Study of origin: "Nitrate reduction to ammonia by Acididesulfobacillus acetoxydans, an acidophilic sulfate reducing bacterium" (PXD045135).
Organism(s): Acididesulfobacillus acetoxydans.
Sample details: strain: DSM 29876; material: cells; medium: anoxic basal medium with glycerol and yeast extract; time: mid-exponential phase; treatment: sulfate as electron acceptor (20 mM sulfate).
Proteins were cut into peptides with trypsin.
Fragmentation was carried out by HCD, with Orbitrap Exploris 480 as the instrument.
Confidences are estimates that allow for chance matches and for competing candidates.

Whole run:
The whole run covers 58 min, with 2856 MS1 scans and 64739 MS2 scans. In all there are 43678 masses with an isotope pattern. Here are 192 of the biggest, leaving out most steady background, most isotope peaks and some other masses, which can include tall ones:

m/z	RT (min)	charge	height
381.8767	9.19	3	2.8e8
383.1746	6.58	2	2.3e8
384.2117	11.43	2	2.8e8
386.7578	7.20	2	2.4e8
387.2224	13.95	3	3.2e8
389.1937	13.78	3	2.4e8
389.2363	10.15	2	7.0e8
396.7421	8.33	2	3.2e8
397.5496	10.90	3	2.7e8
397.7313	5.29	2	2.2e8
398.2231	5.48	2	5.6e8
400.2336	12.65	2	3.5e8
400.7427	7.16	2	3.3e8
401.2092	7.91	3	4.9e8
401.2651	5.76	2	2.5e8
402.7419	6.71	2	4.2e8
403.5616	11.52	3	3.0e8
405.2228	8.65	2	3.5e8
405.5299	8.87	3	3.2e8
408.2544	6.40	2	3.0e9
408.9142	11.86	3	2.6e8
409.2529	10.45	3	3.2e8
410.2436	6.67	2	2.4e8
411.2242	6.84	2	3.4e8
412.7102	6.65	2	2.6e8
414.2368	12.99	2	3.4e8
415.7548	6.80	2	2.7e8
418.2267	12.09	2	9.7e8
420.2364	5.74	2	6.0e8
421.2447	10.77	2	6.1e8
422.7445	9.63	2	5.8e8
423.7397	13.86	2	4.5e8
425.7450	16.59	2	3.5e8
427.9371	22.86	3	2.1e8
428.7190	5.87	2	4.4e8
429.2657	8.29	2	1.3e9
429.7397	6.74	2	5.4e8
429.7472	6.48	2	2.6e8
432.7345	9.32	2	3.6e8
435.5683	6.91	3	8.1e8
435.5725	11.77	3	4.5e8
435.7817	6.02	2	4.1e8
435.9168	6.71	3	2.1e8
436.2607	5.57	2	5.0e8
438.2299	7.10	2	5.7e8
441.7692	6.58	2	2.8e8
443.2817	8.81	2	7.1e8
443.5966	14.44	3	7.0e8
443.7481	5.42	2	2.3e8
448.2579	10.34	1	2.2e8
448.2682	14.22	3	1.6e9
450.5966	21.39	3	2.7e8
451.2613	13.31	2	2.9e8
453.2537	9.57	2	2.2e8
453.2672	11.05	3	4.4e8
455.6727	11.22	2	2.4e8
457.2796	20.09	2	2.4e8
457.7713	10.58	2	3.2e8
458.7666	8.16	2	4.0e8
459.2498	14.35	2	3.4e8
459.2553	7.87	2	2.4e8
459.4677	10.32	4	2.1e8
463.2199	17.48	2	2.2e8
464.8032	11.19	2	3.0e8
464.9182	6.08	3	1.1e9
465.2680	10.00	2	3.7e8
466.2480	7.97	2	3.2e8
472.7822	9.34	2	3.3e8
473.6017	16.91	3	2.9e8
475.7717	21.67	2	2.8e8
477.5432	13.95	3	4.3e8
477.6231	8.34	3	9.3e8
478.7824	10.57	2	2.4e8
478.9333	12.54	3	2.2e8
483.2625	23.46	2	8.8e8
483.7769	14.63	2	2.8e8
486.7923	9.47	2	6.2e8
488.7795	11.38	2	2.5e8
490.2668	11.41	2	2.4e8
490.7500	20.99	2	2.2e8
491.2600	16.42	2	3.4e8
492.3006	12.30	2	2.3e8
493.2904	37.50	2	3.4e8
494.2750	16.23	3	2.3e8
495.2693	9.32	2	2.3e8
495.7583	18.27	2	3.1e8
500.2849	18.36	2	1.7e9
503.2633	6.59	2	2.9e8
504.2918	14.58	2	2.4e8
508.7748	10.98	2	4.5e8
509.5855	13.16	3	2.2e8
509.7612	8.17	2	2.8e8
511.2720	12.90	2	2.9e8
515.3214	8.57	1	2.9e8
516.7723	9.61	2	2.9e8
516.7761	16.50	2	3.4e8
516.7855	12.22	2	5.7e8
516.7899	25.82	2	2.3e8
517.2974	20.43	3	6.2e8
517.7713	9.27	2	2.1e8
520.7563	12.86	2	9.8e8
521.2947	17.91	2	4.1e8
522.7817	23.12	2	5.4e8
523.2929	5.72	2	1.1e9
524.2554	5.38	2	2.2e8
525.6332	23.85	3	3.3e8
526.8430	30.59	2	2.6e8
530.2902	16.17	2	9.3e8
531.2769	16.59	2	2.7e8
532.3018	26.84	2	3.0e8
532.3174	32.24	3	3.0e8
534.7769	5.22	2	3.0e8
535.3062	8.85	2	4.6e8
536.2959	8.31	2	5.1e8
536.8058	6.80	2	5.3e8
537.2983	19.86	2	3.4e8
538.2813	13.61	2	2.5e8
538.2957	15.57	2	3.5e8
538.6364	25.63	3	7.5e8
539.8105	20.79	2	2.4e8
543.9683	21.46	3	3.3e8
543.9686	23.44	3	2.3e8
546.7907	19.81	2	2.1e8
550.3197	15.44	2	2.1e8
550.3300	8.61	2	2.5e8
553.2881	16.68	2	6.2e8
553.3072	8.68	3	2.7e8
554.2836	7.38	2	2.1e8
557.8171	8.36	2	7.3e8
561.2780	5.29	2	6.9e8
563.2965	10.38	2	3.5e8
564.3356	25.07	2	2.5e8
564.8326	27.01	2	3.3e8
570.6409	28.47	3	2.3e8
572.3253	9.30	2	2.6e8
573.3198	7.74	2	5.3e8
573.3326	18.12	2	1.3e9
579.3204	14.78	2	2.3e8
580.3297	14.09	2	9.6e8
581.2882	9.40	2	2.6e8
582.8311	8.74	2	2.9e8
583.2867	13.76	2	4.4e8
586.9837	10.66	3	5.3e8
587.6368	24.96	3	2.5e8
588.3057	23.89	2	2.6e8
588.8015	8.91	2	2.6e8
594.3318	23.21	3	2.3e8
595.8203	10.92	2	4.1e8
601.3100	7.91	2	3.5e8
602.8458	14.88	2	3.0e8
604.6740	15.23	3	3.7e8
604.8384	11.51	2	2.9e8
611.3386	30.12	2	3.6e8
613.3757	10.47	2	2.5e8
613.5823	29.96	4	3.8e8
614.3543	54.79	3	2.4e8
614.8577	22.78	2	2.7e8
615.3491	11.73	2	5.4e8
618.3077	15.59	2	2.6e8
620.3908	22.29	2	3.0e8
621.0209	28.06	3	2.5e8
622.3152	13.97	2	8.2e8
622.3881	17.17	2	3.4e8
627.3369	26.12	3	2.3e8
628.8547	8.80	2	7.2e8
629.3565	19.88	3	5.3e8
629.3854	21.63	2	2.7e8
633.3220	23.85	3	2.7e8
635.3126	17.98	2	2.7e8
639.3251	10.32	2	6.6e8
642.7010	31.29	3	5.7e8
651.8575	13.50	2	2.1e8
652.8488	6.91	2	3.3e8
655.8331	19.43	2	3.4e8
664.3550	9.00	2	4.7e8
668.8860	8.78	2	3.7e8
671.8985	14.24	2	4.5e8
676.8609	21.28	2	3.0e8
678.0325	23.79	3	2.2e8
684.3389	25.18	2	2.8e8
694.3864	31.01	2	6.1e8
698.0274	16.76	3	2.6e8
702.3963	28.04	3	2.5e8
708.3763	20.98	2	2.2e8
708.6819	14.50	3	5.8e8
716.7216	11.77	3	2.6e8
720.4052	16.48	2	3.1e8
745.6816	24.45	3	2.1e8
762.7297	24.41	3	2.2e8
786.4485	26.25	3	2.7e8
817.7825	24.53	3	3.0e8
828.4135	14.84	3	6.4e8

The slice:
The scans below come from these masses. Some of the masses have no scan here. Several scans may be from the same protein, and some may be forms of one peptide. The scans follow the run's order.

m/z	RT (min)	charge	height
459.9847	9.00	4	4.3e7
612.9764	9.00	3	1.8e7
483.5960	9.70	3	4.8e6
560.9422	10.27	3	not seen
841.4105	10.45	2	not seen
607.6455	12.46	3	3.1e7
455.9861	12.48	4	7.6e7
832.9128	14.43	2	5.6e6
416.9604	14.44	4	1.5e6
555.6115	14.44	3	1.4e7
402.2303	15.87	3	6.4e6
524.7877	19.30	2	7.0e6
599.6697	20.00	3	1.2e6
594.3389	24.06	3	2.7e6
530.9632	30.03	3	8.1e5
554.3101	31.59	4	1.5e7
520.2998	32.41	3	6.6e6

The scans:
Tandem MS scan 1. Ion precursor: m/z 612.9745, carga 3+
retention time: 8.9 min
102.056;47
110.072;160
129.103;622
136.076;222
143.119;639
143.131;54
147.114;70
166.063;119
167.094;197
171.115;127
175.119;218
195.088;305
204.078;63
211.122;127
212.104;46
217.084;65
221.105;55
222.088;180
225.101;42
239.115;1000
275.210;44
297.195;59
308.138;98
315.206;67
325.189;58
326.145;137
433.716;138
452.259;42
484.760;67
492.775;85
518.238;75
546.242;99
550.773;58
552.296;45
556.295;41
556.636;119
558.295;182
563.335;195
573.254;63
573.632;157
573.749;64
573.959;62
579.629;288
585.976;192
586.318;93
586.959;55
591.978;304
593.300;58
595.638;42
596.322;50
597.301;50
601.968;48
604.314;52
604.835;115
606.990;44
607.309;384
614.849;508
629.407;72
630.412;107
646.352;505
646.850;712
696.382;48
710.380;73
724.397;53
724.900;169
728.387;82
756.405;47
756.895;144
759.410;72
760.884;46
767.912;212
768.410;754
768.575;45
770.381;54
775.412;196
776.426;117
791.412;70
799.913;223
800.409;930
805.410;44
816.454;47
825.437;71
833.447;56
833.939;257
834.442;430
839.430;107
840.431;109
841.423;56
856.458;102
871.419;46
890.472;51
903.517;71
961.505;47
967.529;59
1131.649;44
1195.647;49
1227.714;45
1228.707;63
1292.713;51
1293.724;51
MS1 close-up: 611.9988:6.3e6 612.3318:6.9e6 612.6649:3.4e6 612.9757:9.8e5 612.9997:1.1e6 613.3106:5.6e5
What each peak is: 175.119 -> y1 +R, 563.335 -> y4 +PYK, 710.380 -> y5 +M(ox), 839.430 -> y6 +E, 967.529 -> y7 +K, 646.352 -> y11++, 756.405 -> y13++ +GY, 799.913 -> y14++ +S, 239.115 -> b2 +TH, 326.145 -> b3 +S, 546.242 -> b5 +GY, 775.412 -> y6-CH4SO, 903.517 -> y7-CH4SO, 724.397 -> y13-CH4SO++, 767.912 -> y14-CH4SO++, 791.412 -> y14-NH3++, 221.105 -> b2-H2O, 308.138 -> b3-H2O, 211.122 -> a2, 518.238 -> a5, 607.309 -> precursor-NH3+++, 212.104 -> int PGG, 325.189 -> int PGGL, 102.056 -> imm. E, 110.072 -> imm. H, 136.076 -> imm. Y, 646.850 -> y11++ M+1, 840.431 -> y6 M+1
Plausible peptides:
1. THSGYPGGLKEM(ox)PYKR [0.90]
Protein: Large ribosomal subunit protein uL13 (rplM, A0A8S0XVB5)

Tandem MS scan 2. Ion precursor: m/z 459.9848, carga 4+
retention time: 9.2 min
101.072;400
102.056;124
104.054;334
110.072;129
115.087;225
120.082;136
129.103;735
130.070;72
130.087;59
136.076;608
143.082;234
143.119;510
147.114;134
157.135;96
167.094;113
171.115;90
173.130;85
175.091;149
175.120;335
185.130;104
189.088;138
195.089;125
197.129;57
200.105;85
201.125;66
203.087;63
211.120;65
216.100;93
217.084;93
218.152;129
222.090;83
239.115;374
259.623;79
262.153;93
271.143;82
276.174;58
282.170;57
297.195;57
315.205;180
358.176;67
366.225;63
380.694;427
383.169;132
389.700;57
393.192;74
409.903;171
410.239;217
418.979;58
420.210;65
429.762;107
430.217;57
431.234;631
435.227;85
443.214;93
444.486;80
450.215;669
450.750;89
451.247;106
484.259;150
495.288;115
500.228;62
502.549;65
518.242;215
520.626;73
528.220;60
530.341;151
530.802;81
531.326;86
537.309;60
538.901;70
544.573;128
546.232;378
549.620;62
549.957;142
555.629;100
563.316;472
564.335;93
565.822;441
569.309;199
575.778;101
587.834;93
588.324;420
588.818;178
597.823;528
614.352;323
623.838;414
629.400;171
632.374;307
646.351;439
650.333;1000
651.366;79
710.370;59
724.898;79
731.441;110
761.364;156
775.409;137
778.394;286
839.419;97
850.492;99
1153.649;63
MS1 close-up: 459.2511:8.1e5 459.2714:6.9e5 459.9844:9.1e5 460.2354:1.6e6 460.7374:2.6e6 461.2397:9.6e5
The same neutral mass as scan 1, in a different charge state and at about the same time. The peaks in common include that scan's b2, b5, y1, y5, y6 and y11++.
What each peak is: 175.120 -> y1 +R, 282.170 -> y4++ +PYK, 710.370 -> y5 +M(ox), 839.419 -> y6 +E, 420.210 -> y6++, 484.259 -> y7++ +K, 569.309 -> y9++ +GL, 597.823 -> y10++ +G, 646.351 -> y11++ +P, 431.234 -> y11+++, 239.115 -> b2 +TH, 383.169 -> b4 +SG, 546.232 -> b5 +Y, 775.409 -> y6-CH4SO, 537.309 -> y9-CH4SO++, 565.822 -> y10-CH4SO++, 588.818 -> y10-H2O++, 614.352 -> y11-CH4SO++, 528.220 -> b5-H2O, 211.120 -> a2, 518.242 -> a5, 102.056 -> imm. E, 104.054 -> imm. M, 110.072 -> imm. H, 136.076 -> imm. Y
Plausible peptides:
1. THSGYPGGLKEM(ox)PYKR [0.99]
Protein: Large ribosomal subunit protein uL13 (rplM, A0A8S0XVB5)
Probable co-eluting peptide: AAQSLGMSR, 2+, precursor 460.74. Ions: 143.082 -> b2, 262.153 -> y2, 271.143 -> b3, 358.176 -> b4, 393.192 -> y3, 450.215 -> y4, 650.333 -> y6, 778.394 -> y7

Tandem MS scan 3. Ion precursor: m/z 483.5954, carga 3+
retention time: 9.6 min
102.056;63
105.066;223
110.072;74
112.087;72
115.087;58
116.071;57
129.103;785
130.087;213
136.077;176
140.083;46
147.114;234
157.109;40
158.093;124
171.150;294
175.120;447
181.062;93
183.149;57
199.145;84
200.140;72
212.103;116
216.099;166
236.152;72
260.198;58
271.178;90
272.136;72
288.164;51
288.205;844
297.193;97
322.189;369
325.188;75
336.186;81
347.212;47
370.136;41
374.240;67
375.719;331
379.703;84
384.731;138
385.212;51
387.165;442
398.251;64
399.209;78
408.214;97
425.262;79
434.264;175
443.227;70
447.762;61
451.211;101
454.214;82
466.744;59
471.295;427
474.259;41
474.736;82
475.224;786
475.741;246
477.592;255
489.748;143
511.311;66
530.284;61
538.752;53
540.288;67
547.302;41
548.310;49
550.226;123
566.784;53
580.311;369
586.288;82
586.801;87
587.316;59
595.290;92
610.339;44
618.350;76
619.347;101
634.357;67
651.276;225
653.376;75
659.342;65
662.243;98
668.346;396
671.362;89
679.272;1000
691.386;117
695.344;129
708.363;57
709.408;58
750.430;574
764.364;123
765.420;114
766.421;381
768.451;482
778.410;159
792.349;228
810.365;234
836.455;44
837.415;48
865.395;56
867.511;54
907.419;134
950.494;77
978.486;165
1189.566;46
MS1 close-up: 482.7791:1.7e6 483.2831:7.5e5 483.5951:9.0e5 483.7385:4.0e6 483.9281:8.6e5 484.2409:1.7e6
What each peak is: 147.114 -> y1 +K, 260.198 -> y2 +L, 374.240 -> y4 +GG, 471.295 -> y5 +P, 236.152 -> y5++, 634.357 -> y6 +Y, 691.386 -> y7 +G, 778.410 -> y8 +S, 668.346 -> y12++, 671.362 -> b5, 336.186 -> b5++, 379.703 -> b6++ +S, 408.214 -> b7++ +G, 978.486 -> b8 +Y, 489.748 -> b8++, 566.784 -> b10++ +PG, 1189.566 -> b11 +G, 595.290 -> b11++, 129.103 -> y1-H2O, 130.087 -> y1-NH3, 659.342 -> y12-H2O++, 399.209 -> b7-H2O++, 586.288 -> b11-H2O++, 950.494 -> a8, 477.592 -> precursor-H2O+++, 212.103 -> int PGG, 325.188 -> int PGGL, 110.072 -> imm. H, 112.087 -> imm. R-NH3, 136.077 -> imm. Y
Plausible peptides:
1. IYRTHSGYPGGLK [0.99]
Protein: Large ribosomal subunit protein uL13 (rplM, A0A8S0XVB5)
Probable co-eluting peptide: RDDYELR, 2+, precursor 483.74. Ions: 175.120 -> y1, 272.136 -> b2, 288.205 -> y2, 387.165 -> b3, 550.226 -> b4, 580.311 -> y4, 679.272 -> b5, 810.365 -> y6

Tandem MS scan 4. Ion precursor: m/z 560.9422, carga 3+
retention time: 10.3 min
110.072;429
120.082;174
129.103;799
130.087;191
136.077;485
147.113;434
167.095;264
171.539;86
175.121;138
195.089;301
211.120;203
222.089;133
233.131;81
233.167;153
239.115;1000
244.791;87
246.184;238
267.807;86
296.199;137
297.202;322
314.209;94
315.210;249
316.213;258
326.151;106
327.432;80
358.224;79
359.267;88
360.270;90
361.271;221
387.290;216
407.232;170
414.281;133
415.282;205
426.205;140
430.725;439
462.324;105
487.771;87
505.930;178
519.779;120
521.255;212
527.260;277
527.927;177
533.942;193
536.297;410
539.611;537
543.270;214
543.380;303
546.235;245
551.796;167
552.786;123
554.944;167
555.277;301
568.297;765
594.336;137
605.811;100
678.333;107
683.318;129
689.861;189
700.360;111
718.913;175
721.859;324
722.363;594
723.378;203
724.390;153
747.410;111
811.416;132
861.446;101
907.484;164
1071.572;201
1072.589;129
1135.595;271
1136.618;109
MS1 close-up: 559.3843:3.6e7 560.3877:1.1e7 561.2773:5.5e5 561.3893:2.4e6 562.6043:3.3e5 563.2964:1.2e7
Compared with scan 1, this peptide measures about 156.10 Da lighter. Shared peaks include scan 1's b2, b3 and b5. Moved by the same mass, divided by the ion's charge: scan 1's y4 to 407.232 (y3 here), y6 to 683.318 (y5 here), y7 to 811.416 (y6 here), y11++ to 568.297 (y10++ here), y14++ to 721.859 (y13++ here).
What each peak is: 147.113 -> y1 +K, 407.232 -> y3 +PY, 683.318 -> y5 +EM(ox), 811.416 -> y6 +K, 519.779 -> y9++ +GGL, 1135.595 -> y10 +P, 568.297 -> y10++, 678.333 -> y12++ +GY, 721.859 -> y13++ +S, 527.260 -> y14+++ +H, 239.115 -> b2 +TH, 326.151 -> b3 +S, 546.235 -> b5 +GY, 129.103 -> y1-H2O, 130.087 -> y1-NH3, 747.410 -> y6-CH4SO, 907.484 -> y7-NH3, 487.771 -> y9-CH4SO++, 536.297 -> y10-CH4SO++, 689.861 -> y13-CH4SO++, 555.277 -> b11-H2O++, 211.120 -> a2, 539.611 -> precursor-CH4SO+++, 554.944 -> precursor-H2O+++, 110.072 -> imm. H, 136.077 -> imm. Y
Plausible peptides:
1. THSGYPGGLKEM(ox)PYK [0.99]
Protein: Large ribosomal subunit protein uL13 (rplM, A0A8S0XVB5)

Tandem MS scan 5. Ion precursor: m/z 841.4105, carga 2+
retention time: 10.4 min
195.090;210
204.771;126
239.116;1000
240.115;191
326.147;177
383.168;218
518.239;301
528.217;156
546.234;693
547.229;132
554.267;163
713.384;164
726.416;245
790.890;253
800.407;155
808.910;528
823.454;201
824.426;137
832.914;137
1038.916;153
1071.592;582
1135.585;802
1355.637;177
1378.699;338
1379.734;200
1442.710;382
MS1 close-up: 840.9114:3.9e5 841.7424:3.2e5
What each peak is: 554.267 -> y4, 1135.585 -> y10, 1442.710 -> y13 +SGY, 239.116 -> b2 +TH, 326.147 -> b3 +S, 383.168 -> b4 +G, 546.234 -> b5 +Y, 1071.592 -> y10-CH4SO, 1378.699 -> y13-CH4SO, 528.217 -> b5-H2O, 518.239 -> a5, 808.910 -> precursor-CH4SO++
Plausible peptides:
1. THSGYPGGLKEM(ox)PYK selected as M+1 [0.80]
Protein: Large ribosomal subunit protein uL13 (rplM, A0A8S0XVB5), if the peptide is right

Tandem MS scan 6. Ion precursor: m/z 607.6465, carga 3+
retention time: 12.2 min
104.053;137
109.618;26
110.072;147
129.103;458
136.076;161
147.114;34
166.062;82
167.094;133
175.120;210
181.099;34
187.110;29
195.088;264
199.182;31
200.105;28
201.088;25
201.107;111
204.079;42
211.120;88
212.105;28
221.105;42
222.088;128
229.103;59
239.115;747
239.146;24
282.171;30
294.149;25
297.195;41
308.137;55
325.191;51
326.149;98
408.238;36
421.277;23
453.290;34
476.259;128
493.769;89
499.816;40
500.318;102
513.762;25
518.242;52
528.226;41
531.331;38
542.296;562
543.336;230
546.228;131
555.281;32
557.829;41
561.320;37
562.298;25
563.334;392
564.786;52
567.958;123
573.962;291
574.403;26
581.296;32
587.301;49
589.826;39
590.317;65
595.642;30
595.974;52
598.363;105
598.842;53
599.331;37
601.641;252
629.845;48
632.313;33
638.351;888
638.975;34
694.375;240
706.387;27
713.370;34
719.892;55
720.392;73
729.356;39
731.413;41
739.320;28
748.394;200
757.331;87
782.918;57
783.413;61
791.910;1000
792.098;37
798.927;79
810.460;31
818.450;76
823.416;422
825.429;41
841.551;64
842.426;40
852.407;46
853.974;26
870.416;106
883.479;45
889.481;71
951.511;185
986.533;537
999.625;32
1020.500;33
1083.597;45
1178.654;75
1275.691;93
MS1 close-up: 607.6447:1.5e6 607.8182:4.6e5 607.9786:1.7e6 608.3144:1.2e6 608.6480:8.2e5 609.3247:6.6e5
Against scan 1, the neutral mass is about 15.98 Da lighter. Shared peaks include scan 1's b2, b3, b5, y1 and y4. Moved by the same mass, divided by the ion's charge: scan 1's y11++ to 638.351, y14++ to 791.910.
What each peak is: 175.120 -> y1 +R, 563.334 -> y4 +PYK, 282.171 -> y4++, 694.375 -> y5 +M, 823.416 -> y6 +E, 951.511 -> y7 +K, 476.259 -> y7++, 561.320 -> y9++ +GL, 1178.654 -> y10 +G, 589.826 -> y10++, 1275.691 -> y11 +P, 638.351 -> y11++, 719.892 -> y12++ +Y, 748.394 -> y13++ +G, 791.910 -> y14++ +S, 573.962 -> y15+++ +H, 239.115 -> b2 +TH, 326.149 -> b3 +S, 546.228 -> b5 +GY, 757.331 -> b8 +PGG, 870.416 -> b9 +L, 629.845 -> y11-NH3++, 221.105 -> b2-H2O, 308.137 -> b3-H2O, 528.226 -> b5-H2O, 739.320 -> b8-H2O, 852.407 -> b9-H2O, 555.281 -> b11-H2O++, 211.120 -> a2, 518.242 -> a5, 842.426 -> a9, 601.641 -> precursor-H2O+++, 201.107 -> int MP-CO, 212.105 -> int PGG, 229.103 -> int MP, 325.191 -> int PGGL, 104.053 -> imm. M, 110.072 -> imm. H, 136.076 -> imm. Y, 720.392 -> y12++ M+1
Plausible peptides:
1. THSGYPGGLKEMPYKR [0.99]
Protein: Large ribosomal subunit protein uL13 (rplM, A0A8S0XVB5)

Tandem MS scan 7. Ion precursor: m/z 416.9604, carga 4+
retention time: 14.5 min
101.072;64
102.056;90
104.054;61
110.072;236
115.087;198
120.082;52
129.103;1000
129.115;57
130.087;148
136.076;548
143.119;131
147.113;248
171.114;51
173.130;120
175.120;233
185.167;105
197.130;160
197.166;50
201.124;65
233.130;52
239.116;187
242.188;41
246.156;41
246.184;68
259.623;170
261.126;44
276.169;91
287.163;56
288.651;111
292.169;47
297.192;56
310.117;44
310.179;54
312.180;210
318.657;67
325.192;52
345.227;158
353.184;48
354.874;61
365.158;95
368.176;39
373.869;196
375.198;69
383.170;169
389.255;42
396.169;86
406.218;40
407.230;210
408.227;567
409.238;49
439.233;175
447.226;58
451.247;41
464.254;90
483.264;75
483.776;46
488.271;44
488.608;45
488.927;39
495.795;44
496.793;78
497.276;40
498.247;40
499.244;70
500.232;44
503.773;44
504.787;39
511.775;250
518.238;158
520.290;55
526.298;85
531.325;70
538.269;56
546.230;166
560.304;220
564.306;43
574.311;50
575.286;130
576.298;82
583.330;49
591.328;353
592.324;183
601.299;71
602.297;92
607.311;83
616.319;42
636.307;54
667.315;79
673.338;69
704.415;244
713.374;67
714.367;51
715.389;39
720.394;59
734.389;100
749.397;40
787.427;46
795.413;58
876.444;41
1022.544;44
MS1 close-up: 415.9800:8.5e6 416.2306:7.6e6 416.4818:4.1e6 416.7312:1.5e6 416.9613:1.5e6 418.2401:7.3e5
Compared with scan 4, the neutral mass is about 15.99 Da lighter. Recurring here: that scan's b2, b5, y1 and y3. Moved by the same mass, divided by the ion's charge: that scan's y5 to 667.315, y6 to 795.413, y9++ to 511.775, y10++ to 560.304.
What each peak is: 147.113 -> y1 +K, 310.179 -> y2 +Y, 407.230 -> y3 +P, 538.269 -> y4 +M, 667.315 -> y5 +E, 795.413 -> y6 +K, 483.264 -> y8++ +GL, 1022.544 -> y9 +G, 511.775 -> y9++, 560.304 -> y10++ +P, 373.869 -> y10+++, 447.226 -> y12+++ +GY, 239.116 -> b2 +TH, 383.170 -> b4 +SG, 546.230 -> b5 +Y, 129.103 -> y1-H2O, 130.087 -> y1-NH3, 292.169 -> y2-H2O, 261.126 -> y4-NH3++, 365.158 -> b4-H2O, 518.238 -> a5, 102.056 -> imm. E, 104.054 -> imm. M, 110.072 -> imm. H, 136.076 -> imm. Y
Plausible peptides:
1. THSGYPGGLKEMPYK [0.99]
Protein: Large ribosomal subunit protein uL13 (rplM, A0A8S0XVB5)

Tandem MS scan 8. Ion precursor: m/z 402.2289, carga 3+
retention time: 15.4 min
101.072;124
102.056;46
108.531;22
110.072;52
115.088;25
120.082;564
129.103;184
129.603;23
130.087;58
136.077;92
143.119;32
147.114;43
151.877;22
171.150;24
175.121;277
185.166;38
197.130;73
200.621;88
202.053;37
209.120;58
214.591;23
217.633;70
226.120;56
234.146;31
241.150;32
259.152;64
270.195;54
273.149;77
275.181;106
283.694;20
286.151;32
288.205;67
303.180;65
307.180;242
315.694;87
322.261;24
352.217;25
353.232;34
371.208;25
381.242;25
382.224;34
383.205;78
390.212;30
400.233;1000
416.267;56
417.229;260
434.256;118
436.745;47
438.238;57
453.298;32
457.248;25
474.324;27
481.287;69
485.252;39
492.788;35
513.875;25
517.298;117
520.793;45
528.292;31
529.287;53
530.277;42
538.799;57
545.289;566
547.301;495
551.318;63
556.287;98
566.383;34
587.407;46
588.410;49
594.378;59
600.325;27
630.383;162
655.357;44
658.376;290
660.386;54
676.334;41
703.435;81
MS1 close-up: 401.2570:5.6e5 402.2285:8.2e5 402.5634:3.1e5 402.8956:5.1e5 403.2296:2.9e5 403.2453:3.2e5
What each peak is: 175.121 -> y1 +R, 303.180 -> y2 +Q, 400.233 -> y3 +P, 200.621 -> y3++, 547.301 -> y4 +F, 660.386 -> y5 +I, 270.195 -> b2 +RL, 417.229 -> b3 +M(ox), 209.120 -> b3++, 545.289 -> b4 +Q, 273.149 -> b4++, 658.376 -> b5 +I, 286.151 -> y2-NH3, 382.224 -> y3-H2O, 383.205 -> y3-NH3, 530.277 -> y4-NH3, 353.232 -> b3-CH4SO, 594.378 -> b5-CH4SO, 517.298 -> a4, 630.383 -> a5, 226.120 -> int PQ, 101.072 -> imm. Q, 120.082 -> imm. F
Plausible peptides:
1. RLM(ox)QIFPQR [0.99]
Protein: Large ribosomal subunit protein uL13 (rplM, A0A8S0XVB5)

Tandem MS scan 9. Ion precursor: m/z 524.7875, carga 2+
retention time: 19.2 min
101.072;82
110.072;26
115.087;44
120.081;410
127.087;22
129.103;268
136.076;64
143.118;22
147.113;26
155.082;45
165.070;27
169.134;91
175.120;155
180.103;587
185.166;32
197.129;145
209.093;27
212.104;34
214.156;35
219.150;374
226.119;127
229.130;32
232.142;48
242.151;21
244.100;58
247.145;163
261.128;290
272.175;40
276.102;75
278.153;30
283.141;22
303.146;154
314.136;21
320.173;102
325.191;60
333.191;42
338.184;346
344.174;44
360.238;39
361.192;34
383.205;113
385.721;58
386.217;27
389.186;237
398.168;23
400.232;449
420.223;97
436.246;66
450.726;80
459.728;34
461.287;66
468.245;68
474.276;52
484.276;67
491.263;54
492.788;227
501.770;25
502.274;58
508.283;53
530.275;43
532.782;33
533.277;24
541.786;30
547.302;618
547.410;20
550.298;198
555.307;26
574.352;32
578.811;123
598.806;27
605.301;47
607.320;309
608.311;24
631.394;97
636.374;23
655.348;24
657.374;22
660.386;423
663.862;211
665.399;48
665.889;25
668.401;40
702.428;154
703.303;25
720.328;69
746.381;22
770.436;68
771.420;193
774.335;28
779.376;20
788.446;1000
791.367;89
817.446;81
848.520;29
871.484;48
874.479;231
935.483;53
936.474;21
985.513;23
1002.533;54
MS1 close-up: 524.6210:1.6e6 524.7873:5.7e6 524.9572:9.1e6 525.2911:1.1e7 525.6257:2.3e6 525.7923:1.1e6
Against scan 8, this peptide measures about 156.10 Da lighter. Shared peaks include that scan's y1, y3, y4 and y5. Shifted by that mass: that scan's b3 to 261.128 (b2 here), b4 to 389.186 (b3 here), b5 to 502.274 (b4 here).
What each peak is: 175.120 -> y1 +R, 400.232 -> y3 +PQ, 547.302 -> y4 +F, 660.386 -> y5 +I, 788.446 -> y6 +Q, 935.483 -> y7 +M(ox), 468.245 -> y7++, 261.128 -> b2 +LM(ox), 389.186 -> b3 +Q, 502.274 -> b4 +I, 383.205 -> y3-NH3, 530.275 -> y4-NH3, 771.420 -> y6-NH3, 386.217 -> y6-NH3++, 871.484 -> y7-CH4SO, 436.246 -> y7-CH4SO++, 459.728 -> y7-NH3++, 197.129 -> b2-CH4SO, 325.191 -> b3-CH4SO, 361.192 -> a3, 474.276 -> a4, 492.788 -> precursor-CH4SO++, 101.072 -> imm. Q, 120.081 -> imm. F
Plausible peptides:
1. LM(ox)QIFPQR [0.99]
Protein: Large ribosomal subunit protein uL13 (rplM, A0A8S0XVB5)

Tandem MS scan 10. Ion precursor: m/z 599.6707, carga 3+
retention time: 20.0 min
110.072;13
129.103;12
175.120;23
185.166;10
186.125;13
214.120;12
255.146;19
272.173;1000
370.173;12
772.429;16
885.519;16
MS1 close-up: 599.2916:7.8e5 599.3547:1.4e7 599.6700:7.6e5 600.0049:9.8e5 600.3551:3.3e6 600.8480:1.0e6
What each peak is: 129.103 -> y1-H2O, 110.072 -> imm. H
Plausible peptides:
1. LM(ox)QIFPQRAVEHAIK [0.60]
Protein: Large ribosomal subunit protein uL13 (rplM, A0A8S0XVB5), if the peptide is right

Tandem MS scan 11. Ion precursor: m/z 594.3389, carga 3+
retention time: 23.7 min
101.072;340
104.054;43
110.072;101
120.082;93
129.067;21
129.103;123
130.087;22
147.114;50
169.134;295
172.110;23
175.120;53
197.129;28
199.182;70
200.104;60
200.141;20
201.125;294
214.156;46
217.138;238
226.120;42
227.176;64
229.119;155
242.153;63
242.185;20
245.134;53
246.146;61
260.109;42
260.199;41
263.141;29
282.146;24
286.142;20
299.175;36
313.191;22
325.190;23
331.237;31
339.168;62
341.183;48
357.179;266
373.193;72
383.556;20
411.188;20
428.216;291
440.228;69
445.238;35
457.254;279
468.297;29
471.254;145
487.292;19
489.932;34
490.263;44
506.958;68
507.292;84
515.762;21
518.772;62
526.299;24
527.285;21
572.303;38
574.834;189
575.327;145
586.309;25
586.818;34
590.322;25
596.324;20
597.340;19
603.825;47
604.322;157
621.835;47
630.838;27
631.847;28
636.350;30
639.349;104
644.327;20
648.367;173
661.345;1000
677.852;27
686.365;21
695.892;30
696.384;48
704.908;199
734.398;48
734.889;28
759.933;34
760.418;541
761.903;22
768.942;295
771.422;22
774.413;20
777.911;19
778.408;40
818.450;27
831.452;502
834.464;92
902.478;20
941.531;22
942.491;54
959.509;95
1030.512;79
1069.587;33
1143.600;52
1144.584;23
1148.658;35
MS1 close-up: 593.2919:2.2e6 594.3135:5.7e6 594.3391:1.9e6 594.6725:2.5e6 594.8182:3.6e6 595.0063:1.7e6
What each peak is: 147.114 -> y1 +K, 260.199 -> y2 +I, 331.237 -> y3 +A, 468.297 -> y4 +H, 597.340 -> y5 +E, 299.175 -> y5++, 1148.658 -> y10, 574.834 -> y10++, 648.367 -> y11++ +F, 704.908 -> y12++ +I, 768.942 -> y13++ +Q, 834.464 -> y14++ +M, 245.134 -> b2 +LM, 373.193 -> b3 +Q, 129.103 -> y1-H2O, 130.087 -> y1-NH3, 759.933 -> y13-H2O++, 217.138 -> a2, 101.072 -> imm. Q, 104.054 -> imm. M, 110.072 -> imm. H, 120.082 -> imm. F
Plausible peptides:
1. LMQIFPQRAVEHAIK [0.99]
Protein: Large ribosomal subunit protein uL13 (rplM, A0A8S0XVB5)
Probable co-eluting peptide: DLQAVGFPNAR, 2+, precursor 594.31. Ions: 175.120 -> y1, 229.119 -> b2, 357.179 -> b3, 428.216 -> b4, 457.254 -> y4, 527.285 -> b5, 604.322 -> y5, 661.345 -> y6, 760.418 -> y7, 831.452 -> y8, 959.509 -> y9

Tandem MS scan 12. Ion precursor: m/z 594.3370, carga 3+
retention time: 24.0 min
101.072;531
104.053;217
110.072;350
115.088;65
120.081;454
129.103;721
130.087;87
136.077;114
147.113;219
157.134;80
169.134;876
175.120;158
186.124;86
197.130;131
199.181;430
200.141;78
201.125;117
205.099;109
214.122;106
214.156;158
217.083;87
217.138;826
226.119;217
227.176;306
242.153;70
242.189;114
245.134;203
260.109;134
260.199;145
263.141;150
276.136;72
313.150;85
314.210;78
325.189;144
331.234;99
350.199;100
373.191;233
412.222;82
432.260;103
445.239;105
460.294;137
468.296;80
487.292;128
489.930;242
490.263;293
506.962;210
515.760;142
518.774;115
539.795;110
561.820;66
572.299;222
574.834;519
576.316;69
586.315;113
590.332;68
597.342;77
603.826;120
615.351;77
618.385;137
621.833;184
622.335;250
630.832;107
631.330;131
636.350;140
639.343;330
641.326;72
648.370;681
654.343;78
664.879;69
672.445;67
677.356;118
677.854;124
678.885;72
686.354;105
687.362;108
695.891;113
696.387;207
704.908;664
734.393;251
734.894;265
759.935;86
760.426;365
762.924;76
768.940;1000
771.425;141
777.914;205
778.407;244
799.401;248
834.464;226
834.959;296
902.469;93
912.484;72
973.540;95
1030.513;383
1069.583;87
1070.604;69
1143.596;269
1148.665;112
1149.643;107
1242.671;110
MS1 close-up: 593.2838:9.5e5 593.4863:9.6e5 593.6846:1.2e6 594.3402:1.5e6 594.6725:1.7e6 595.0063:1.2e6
Same precursor as scan 11 and at about the same time. The peaks in common include scan 11's y4, y5, y10, y10++, y11++, y12++, y13++ and y14++.
What each peak is: 147.113 -> y1 +K, 260.199 -> y2 +I, 331.234 -> y3 +A, 468.296 -> y4 +H, 597.342 -> y5 +E, 1148.665 -> y10, 574.834 -> y10++, 648.370 -> y11++ +F, 704.908 -> y12++ +I, 768.940 -> y13++ +Q, 834.464 -> y14++ +M, 245.134 -> b2 +LM, 373.191 -> b3 +Q, 129.103 -> y1-H2O, 130.087 -> y1-NH3, 242.189 -> y2-H2O, 314.210 -> y3-NH3, 695.891 -> y12-H2O++, 696.387 -> y12-NH3++, 759.935 -> y13-H2O++, 760.426 -> y13-NH3++, 217.138 -> a2, 101.072 -> imm. Q, 104.053 -> imm. M, 110.072 -> imm. H, 120.081 -> imm. F, 834.959 -> y14++ M+1
Plausible peptides:
1. LMQIFPQRAVEHAIK [0.99]
Protein: Large ribosomal subunit protein uL13 (rplM, A0A8S0XVB5)
Probable co-eluting peptide: ILSPQVLGAEHYQVAR, 3+, precursor 594.33. Ions: 175.120 -> y1, 227.176 -> b2, 636.350 -> y5, 1030.513 -> y9, 1143.596 -> y10, 1242.671 -> y11

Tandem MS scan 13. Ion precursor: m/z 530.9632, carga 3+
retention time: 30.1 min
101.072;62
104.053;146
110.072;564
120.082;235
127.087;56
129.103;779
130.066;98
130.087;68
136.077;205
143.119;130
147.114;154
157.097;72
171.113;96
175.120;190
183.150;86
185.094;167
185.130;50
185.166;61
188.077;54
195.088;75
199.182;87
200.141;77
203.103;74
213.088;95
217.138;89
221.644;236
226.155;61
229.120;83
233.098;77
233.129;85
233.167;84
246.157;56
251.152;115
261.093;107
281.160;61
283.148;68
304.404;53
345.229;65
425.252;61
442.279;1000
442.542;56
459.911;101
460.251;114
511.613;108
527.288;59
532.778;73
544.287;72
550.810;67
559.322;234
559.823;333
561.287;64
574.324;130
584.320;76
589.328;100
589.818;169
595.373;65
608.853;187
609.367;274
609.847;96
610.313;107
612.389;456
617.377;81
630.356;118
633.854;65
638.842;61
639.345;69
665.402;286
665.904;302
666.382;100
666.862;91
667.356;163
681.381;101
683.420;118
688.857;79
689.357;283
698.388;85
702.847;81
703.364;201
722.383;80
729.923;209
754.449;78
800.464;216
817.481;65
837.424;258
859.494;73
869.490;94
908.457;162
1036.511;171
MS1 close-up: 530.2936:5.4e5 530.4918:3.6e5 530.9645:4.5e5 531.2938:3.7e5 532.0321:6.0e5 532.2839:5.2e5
What each peak is: 175.120 -> y1 +R, 345.229 -> y3 +LG, 442.279 -> y4 +P, 221.644 -> y4++, 612.389 -> y6 +GL, 683.420 -> y7 +A, 754.449 -> y8 +A, 869.490 -> y9 +D, 722.383 -> b5, 837.424 -> b6 +D, 908.457 -> b7 +A, 1036.511 -> b9 +AG, 425.252 -> y4-NH3, 666.382 -> y7-NH3, 136.077 -> imm. Y
Plausible peptides:
1. KW(diox)YVIDAAGLPLGR [0.85]
Protein: Large ribosomal subunit protein uL13 (rplM, A0A8S0XVB5)

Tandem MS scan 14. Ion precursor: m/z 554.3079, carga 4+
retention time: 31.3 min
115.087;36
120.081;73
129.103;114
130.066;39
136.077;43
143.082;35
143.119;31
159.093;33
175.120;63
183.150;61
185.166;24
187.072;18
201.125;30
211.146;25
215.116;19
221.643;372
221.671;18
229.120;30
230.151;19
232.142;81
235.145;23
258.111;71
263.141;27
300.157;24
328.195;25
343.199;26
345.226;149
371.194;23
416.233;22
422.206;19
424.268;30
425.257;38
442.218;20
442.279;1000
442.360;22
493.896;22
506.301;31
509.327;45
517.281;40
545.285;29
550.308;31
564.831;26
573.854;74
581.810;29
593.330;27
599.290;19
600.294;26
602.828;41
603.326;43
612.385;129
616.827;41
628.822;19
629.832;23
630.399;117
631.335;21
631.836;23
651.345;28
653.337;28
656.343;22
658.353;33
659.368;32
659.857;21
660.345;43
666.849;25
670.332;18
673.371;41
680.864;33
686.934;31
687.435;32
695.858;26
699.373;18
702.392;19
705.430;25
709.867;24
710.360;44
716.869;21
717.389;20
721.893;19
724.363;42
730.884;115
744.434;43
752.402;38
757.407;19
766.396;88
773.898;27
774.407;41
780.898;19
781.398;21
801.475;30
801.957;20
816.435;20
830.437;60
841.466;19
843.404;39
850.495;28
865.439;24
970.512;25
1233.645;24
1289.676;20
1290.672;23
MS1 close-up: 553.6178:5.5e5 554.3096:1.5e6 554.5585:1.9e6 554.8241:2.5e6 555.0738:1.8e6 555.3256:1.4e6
Compared with scan 13, the neutral mass is about 623.33 Da heavier. The peaks in common include that scan's y1, y3, y4, y4++ and y6.
What each peak is: 175.120 -> y1 +R, 232.142 -> y2 +G, 345.226 -> y3 +L, 442.279 -> y4 +P, 221.643 -> y4++, 612.385 -> y6 +GL, 143.082 -> b2 +AA, 258.111 -> b3 +D, 371.194 -> b4 +I, 656.343 -> b6 +ER, 970.512 -> b8 +KW, 616.827 -> b10++ +YV, 673.371 -> b11++ +I, 730.884 -> b12++ +D, 766.396 -> b13++ +A, 830.437 -> b15++ +AG, 215.116 -> y2-NH3, 424.268 -> y4-H2O, 425.257 -> y4-NH3, 115.087 -> a2, 343.199 -> a4, 183.150 -> int LP-CO, 187.072 -> int AD, 201.125 -> int DI-CO, 211.146 -> int LP, 229.120 -> int DI, 235.145 -> int YV-CO, 263.141 -> int YV, 300.157 -> int ADI, 136.077 -> imm. Y, 159.093 -> imm. W
Plausible peptides:
1. AADIERKWYVIDAAGLPLGR [0.99]
Protein: Large ribosomal subunit protein uL13 (rplM, A0A8S0XVB5)
Probable co-eluting peptide: TKWTPNDLLEALKAKPYVK, 4+, precursor 554.57. Ions: 230.151 -> b2, 416.233 -> b3, 506.301 -> y4, 517.281 -> b4, 705.430 -> y6, 843.404 -> b7

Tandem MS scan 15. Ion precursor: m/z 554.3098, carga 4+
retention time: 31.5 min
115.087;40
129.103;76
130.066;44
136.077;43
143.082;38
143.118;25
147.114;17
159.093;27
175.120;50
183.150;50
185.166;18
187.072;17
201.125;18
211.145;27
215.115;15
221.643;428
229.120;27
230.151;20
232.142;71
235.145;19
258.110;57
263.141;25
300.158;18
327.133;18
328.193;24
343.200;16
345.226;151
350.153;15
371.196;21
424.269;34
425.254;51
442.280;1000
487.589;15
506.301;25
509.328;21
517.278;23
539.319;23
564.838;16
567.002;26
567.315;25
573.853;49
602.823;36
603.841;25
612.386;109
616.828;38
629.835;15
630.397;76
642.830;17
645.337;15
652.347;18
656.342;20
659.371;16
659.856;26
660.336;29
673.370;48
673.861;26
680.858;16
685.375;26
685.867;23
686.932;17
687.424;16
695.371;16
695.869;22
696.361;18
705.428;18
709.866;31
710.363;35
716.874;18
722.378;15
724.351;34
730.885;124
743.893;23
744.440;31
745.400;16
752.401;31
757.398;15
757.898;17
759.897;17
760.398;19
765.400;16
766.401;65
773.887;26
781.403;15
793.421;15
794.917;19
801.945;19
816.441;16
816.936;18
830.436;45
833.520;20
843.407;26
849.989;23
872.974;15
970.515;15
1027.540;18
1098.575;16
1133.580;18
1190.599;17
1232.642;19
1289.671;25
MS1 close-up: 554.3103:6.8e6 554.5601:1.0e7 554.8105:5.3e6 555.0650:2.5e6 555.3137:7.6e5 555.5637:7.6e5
Same precursor as scan 14 and at about the same time. Shared peaks include that scan's b13++, b15++, y1, y2, y3, y4, y4++ and y6.
What each peak is: 175.120 -> y1 +R, 232.142 -> y2 +G, 345.226 -> y3 +L, 442.280 -> y4 +P, 221.643 -> y4++, 612.386 -> y6 +GL, 143.082 -> b2 +AA, 258.110 -> b3 +D, 371.196 -> b4 +I, 656.342 -> b6 +ER, 970.515 -> b8 +KW, 1133.580 -> b9 +Y, 1232.642 -> b10 +V, 616.828 -> b10++, 673.370 -> b11++ +I, 730.885 -> b12++ +D, 487.589 -> b12+++, 766.401 -> b13++ +A, 830.436 -> b15++ +AG, 215.115 -> y2-NH3, 424.269 -> y4-H2O, 425.254 -> y4-NH3, 757.398 -> b13-H2O++, 115.087 -> a2, 343.200 -> a4, 183.150 -> int LP-CO, 187.072 -> int AD, 201.125 -> int DI-CO, 211.145 -> int LP, 229.120 -> int DI, 235.145 -> int YV-CO, 263.141 -> int YV, 300.158 -> int ADI, 350.153 -> int WY, 136.077 -> imm. Y, 159.093 -> imm. W, 757.898 -> b13-H2O++ M+1
Plausible peptides:
1. AADIERKWYVIDAAGLPLGR [0.99]
Protein: Large ribosomal subunit protein uL13 (rplM, A0A8S0XVB5)
Probable co-eluting peptide: TKWTPNDLLEALKAKPYVK, 4+, precursor 554.57. Ions: 147.114 -> y1, 230.151 -> b2, 506.301 -> y4, 517.278 -> b4, 705.428 -> y6, 843.407 -> b7

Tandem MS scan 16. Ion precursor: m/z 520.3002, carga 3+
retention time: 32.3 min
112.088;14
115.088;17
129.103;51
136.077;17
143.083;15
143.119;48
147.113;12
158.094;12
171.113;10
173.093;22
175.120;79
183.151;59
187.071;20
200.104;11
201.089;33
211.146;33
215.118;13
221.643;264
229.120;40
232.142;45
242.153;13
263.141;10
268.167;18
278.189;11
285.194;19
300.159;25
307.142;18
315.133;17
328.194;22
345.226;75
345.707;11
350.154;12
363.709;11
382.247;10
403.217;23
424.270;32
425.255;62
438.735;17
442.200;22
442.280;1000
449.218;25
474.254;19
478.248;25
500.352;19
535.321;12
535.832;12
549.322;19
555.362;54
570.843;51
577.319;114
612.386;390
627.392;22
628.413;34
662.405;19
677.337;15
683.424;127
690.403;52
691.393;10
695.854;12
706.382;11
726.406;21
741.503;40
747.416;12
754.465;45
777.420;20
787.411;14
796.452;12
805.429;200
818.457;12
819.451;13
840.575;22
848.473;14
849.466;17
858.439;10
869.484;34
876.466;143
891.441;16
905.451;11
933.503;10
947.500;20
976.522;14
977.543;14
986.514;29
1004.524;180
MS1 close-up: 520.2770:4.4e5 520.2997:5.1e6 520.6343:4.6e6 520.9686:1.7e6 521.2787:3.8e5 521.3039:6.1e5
Against scan 13, the neutral mass is about 31.99 Da lighter. The peaks in common include that scan's y1, y3, y4, y4++, y6, y7, y8 and y9. Shifted by that mass: scan 13's b5 to 690.403, b6 to 805.429, b7 to 876.466, b9 to 1004.524.
What each peak is: 175.120 -> y1 +R, 232.142 -> y2 +G, 345.226 -> y3 +L, 442.280 -> y4 +P, 221.643 -> y4++, 555.362 -> y5 +L, 278.189 -> y5++, 612.386 -> y6 +G, 683.424 -> y7 +A, 754.465 -> y8 +A, 869.484 -> y9 +D, 158.094 -> b2++ +KW, 478.248 -> b3 +Y, 577.319 -> b4 +V, 690.403 -> b5 +I, 345.707 -> b5++, 805.429 -> b6 +D, 403.217 -> b6++, 876.466 -> b7 +A, 438.735 -> b7++, 947.500 -> b8 +A, 474.254 -> b8++, 1004.524 -> b9 +G, 215.118 -> y2-NH3, 328.194 -> y3-NH3, 424.270 -> y4-H2O, 425.255 -> y4-NH3, 787.411 -> b6-H2O, 986.514 -> b9-H2O, 549.322 -> a4, 662.405 -> a5, 848.473 -> a7, 115.088 -> int AA-CO, 143.083 -> int AA, 143.119 -> int GL-CO, 171.113 -> int GL, 183.151 -> int LP-CO, 187.071 -> int DA, 200.104 -> int AAG, 211.146 -> int LP, 229.120 -> int ID, 242.153 -> int AGL, 263.141 -> int YV, 268.167 -> int GLP, 300.159 -> int IDA, 315.133 -> int DAAG, 350.154 -> int WY, 449.218 -> int WYV, 112.088 -> imm. R-NH3, 136.077 -> imm. Y
Plausible peptides:
1. KWYVIDAAGLPLGR [0.99]
Protein: Large ribosomal subunit protein uL13 (rplM, A0A8S0XVB5)

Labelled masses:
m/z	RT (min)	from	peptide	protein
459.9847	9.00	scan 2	THSGYPGGLKEM(ox)PYKR	rplM
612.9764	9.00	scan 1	THSGYPGGLKEM(ox)PYKR	rplM
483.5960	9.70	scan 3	IYRTHSGYPGGLK	rplM
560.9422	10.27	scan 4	THSGYPGGLKEM(ox)PYK	rplM
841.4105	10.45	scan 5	THSGYPGGLKEM(ox)PYK selected as M+1 (uncertain)	rplM, if the peptide is right
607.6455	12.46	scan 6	THSGYPGGLKEMPYKR	rplM
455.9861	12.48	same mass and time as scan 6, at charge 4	THSGYPGGLKEMPYKR	rplM
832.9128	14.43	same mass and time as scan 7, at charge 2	THSGYPGGLKEMPYK	rplM
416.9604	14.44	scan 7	THSGYPGGLKEMPYK	rplM
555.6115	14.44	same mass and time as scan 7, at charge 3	THSGYPGGLKEMPYK	rplM
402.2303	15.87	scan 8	RLM(ox)QIFPQR	rplM
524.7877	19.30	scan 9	LM(ox)QIFPQR	rplM
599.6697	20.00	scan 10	LM(ox)QIFPQRAVEHAIK (uncertain)	rplM, if the peptide is right
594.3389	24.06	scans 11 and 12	LMQIFPQRAVEHAIK	rplM
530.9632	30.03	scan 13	KW(diox)YVIDAAGLPLGR	rplM
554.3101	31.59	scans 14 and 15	AADIERKWYVIDAAGLPLGR	rplM
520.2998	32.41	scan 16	KWYVIDAAGLPLGR	rplM

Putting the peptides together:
- Scans 1, 2, 3, 4, 6, 7, 8, 9, 11, 12, 13, 14, 15 and 16: 8 peptides of Large ribosomal subunit protein uL13 (rplM, A0A8S0XVB5). These scans cover residues 8-27 and 73-106 of its 150 residues. Scans 5 and 10 may belong here too.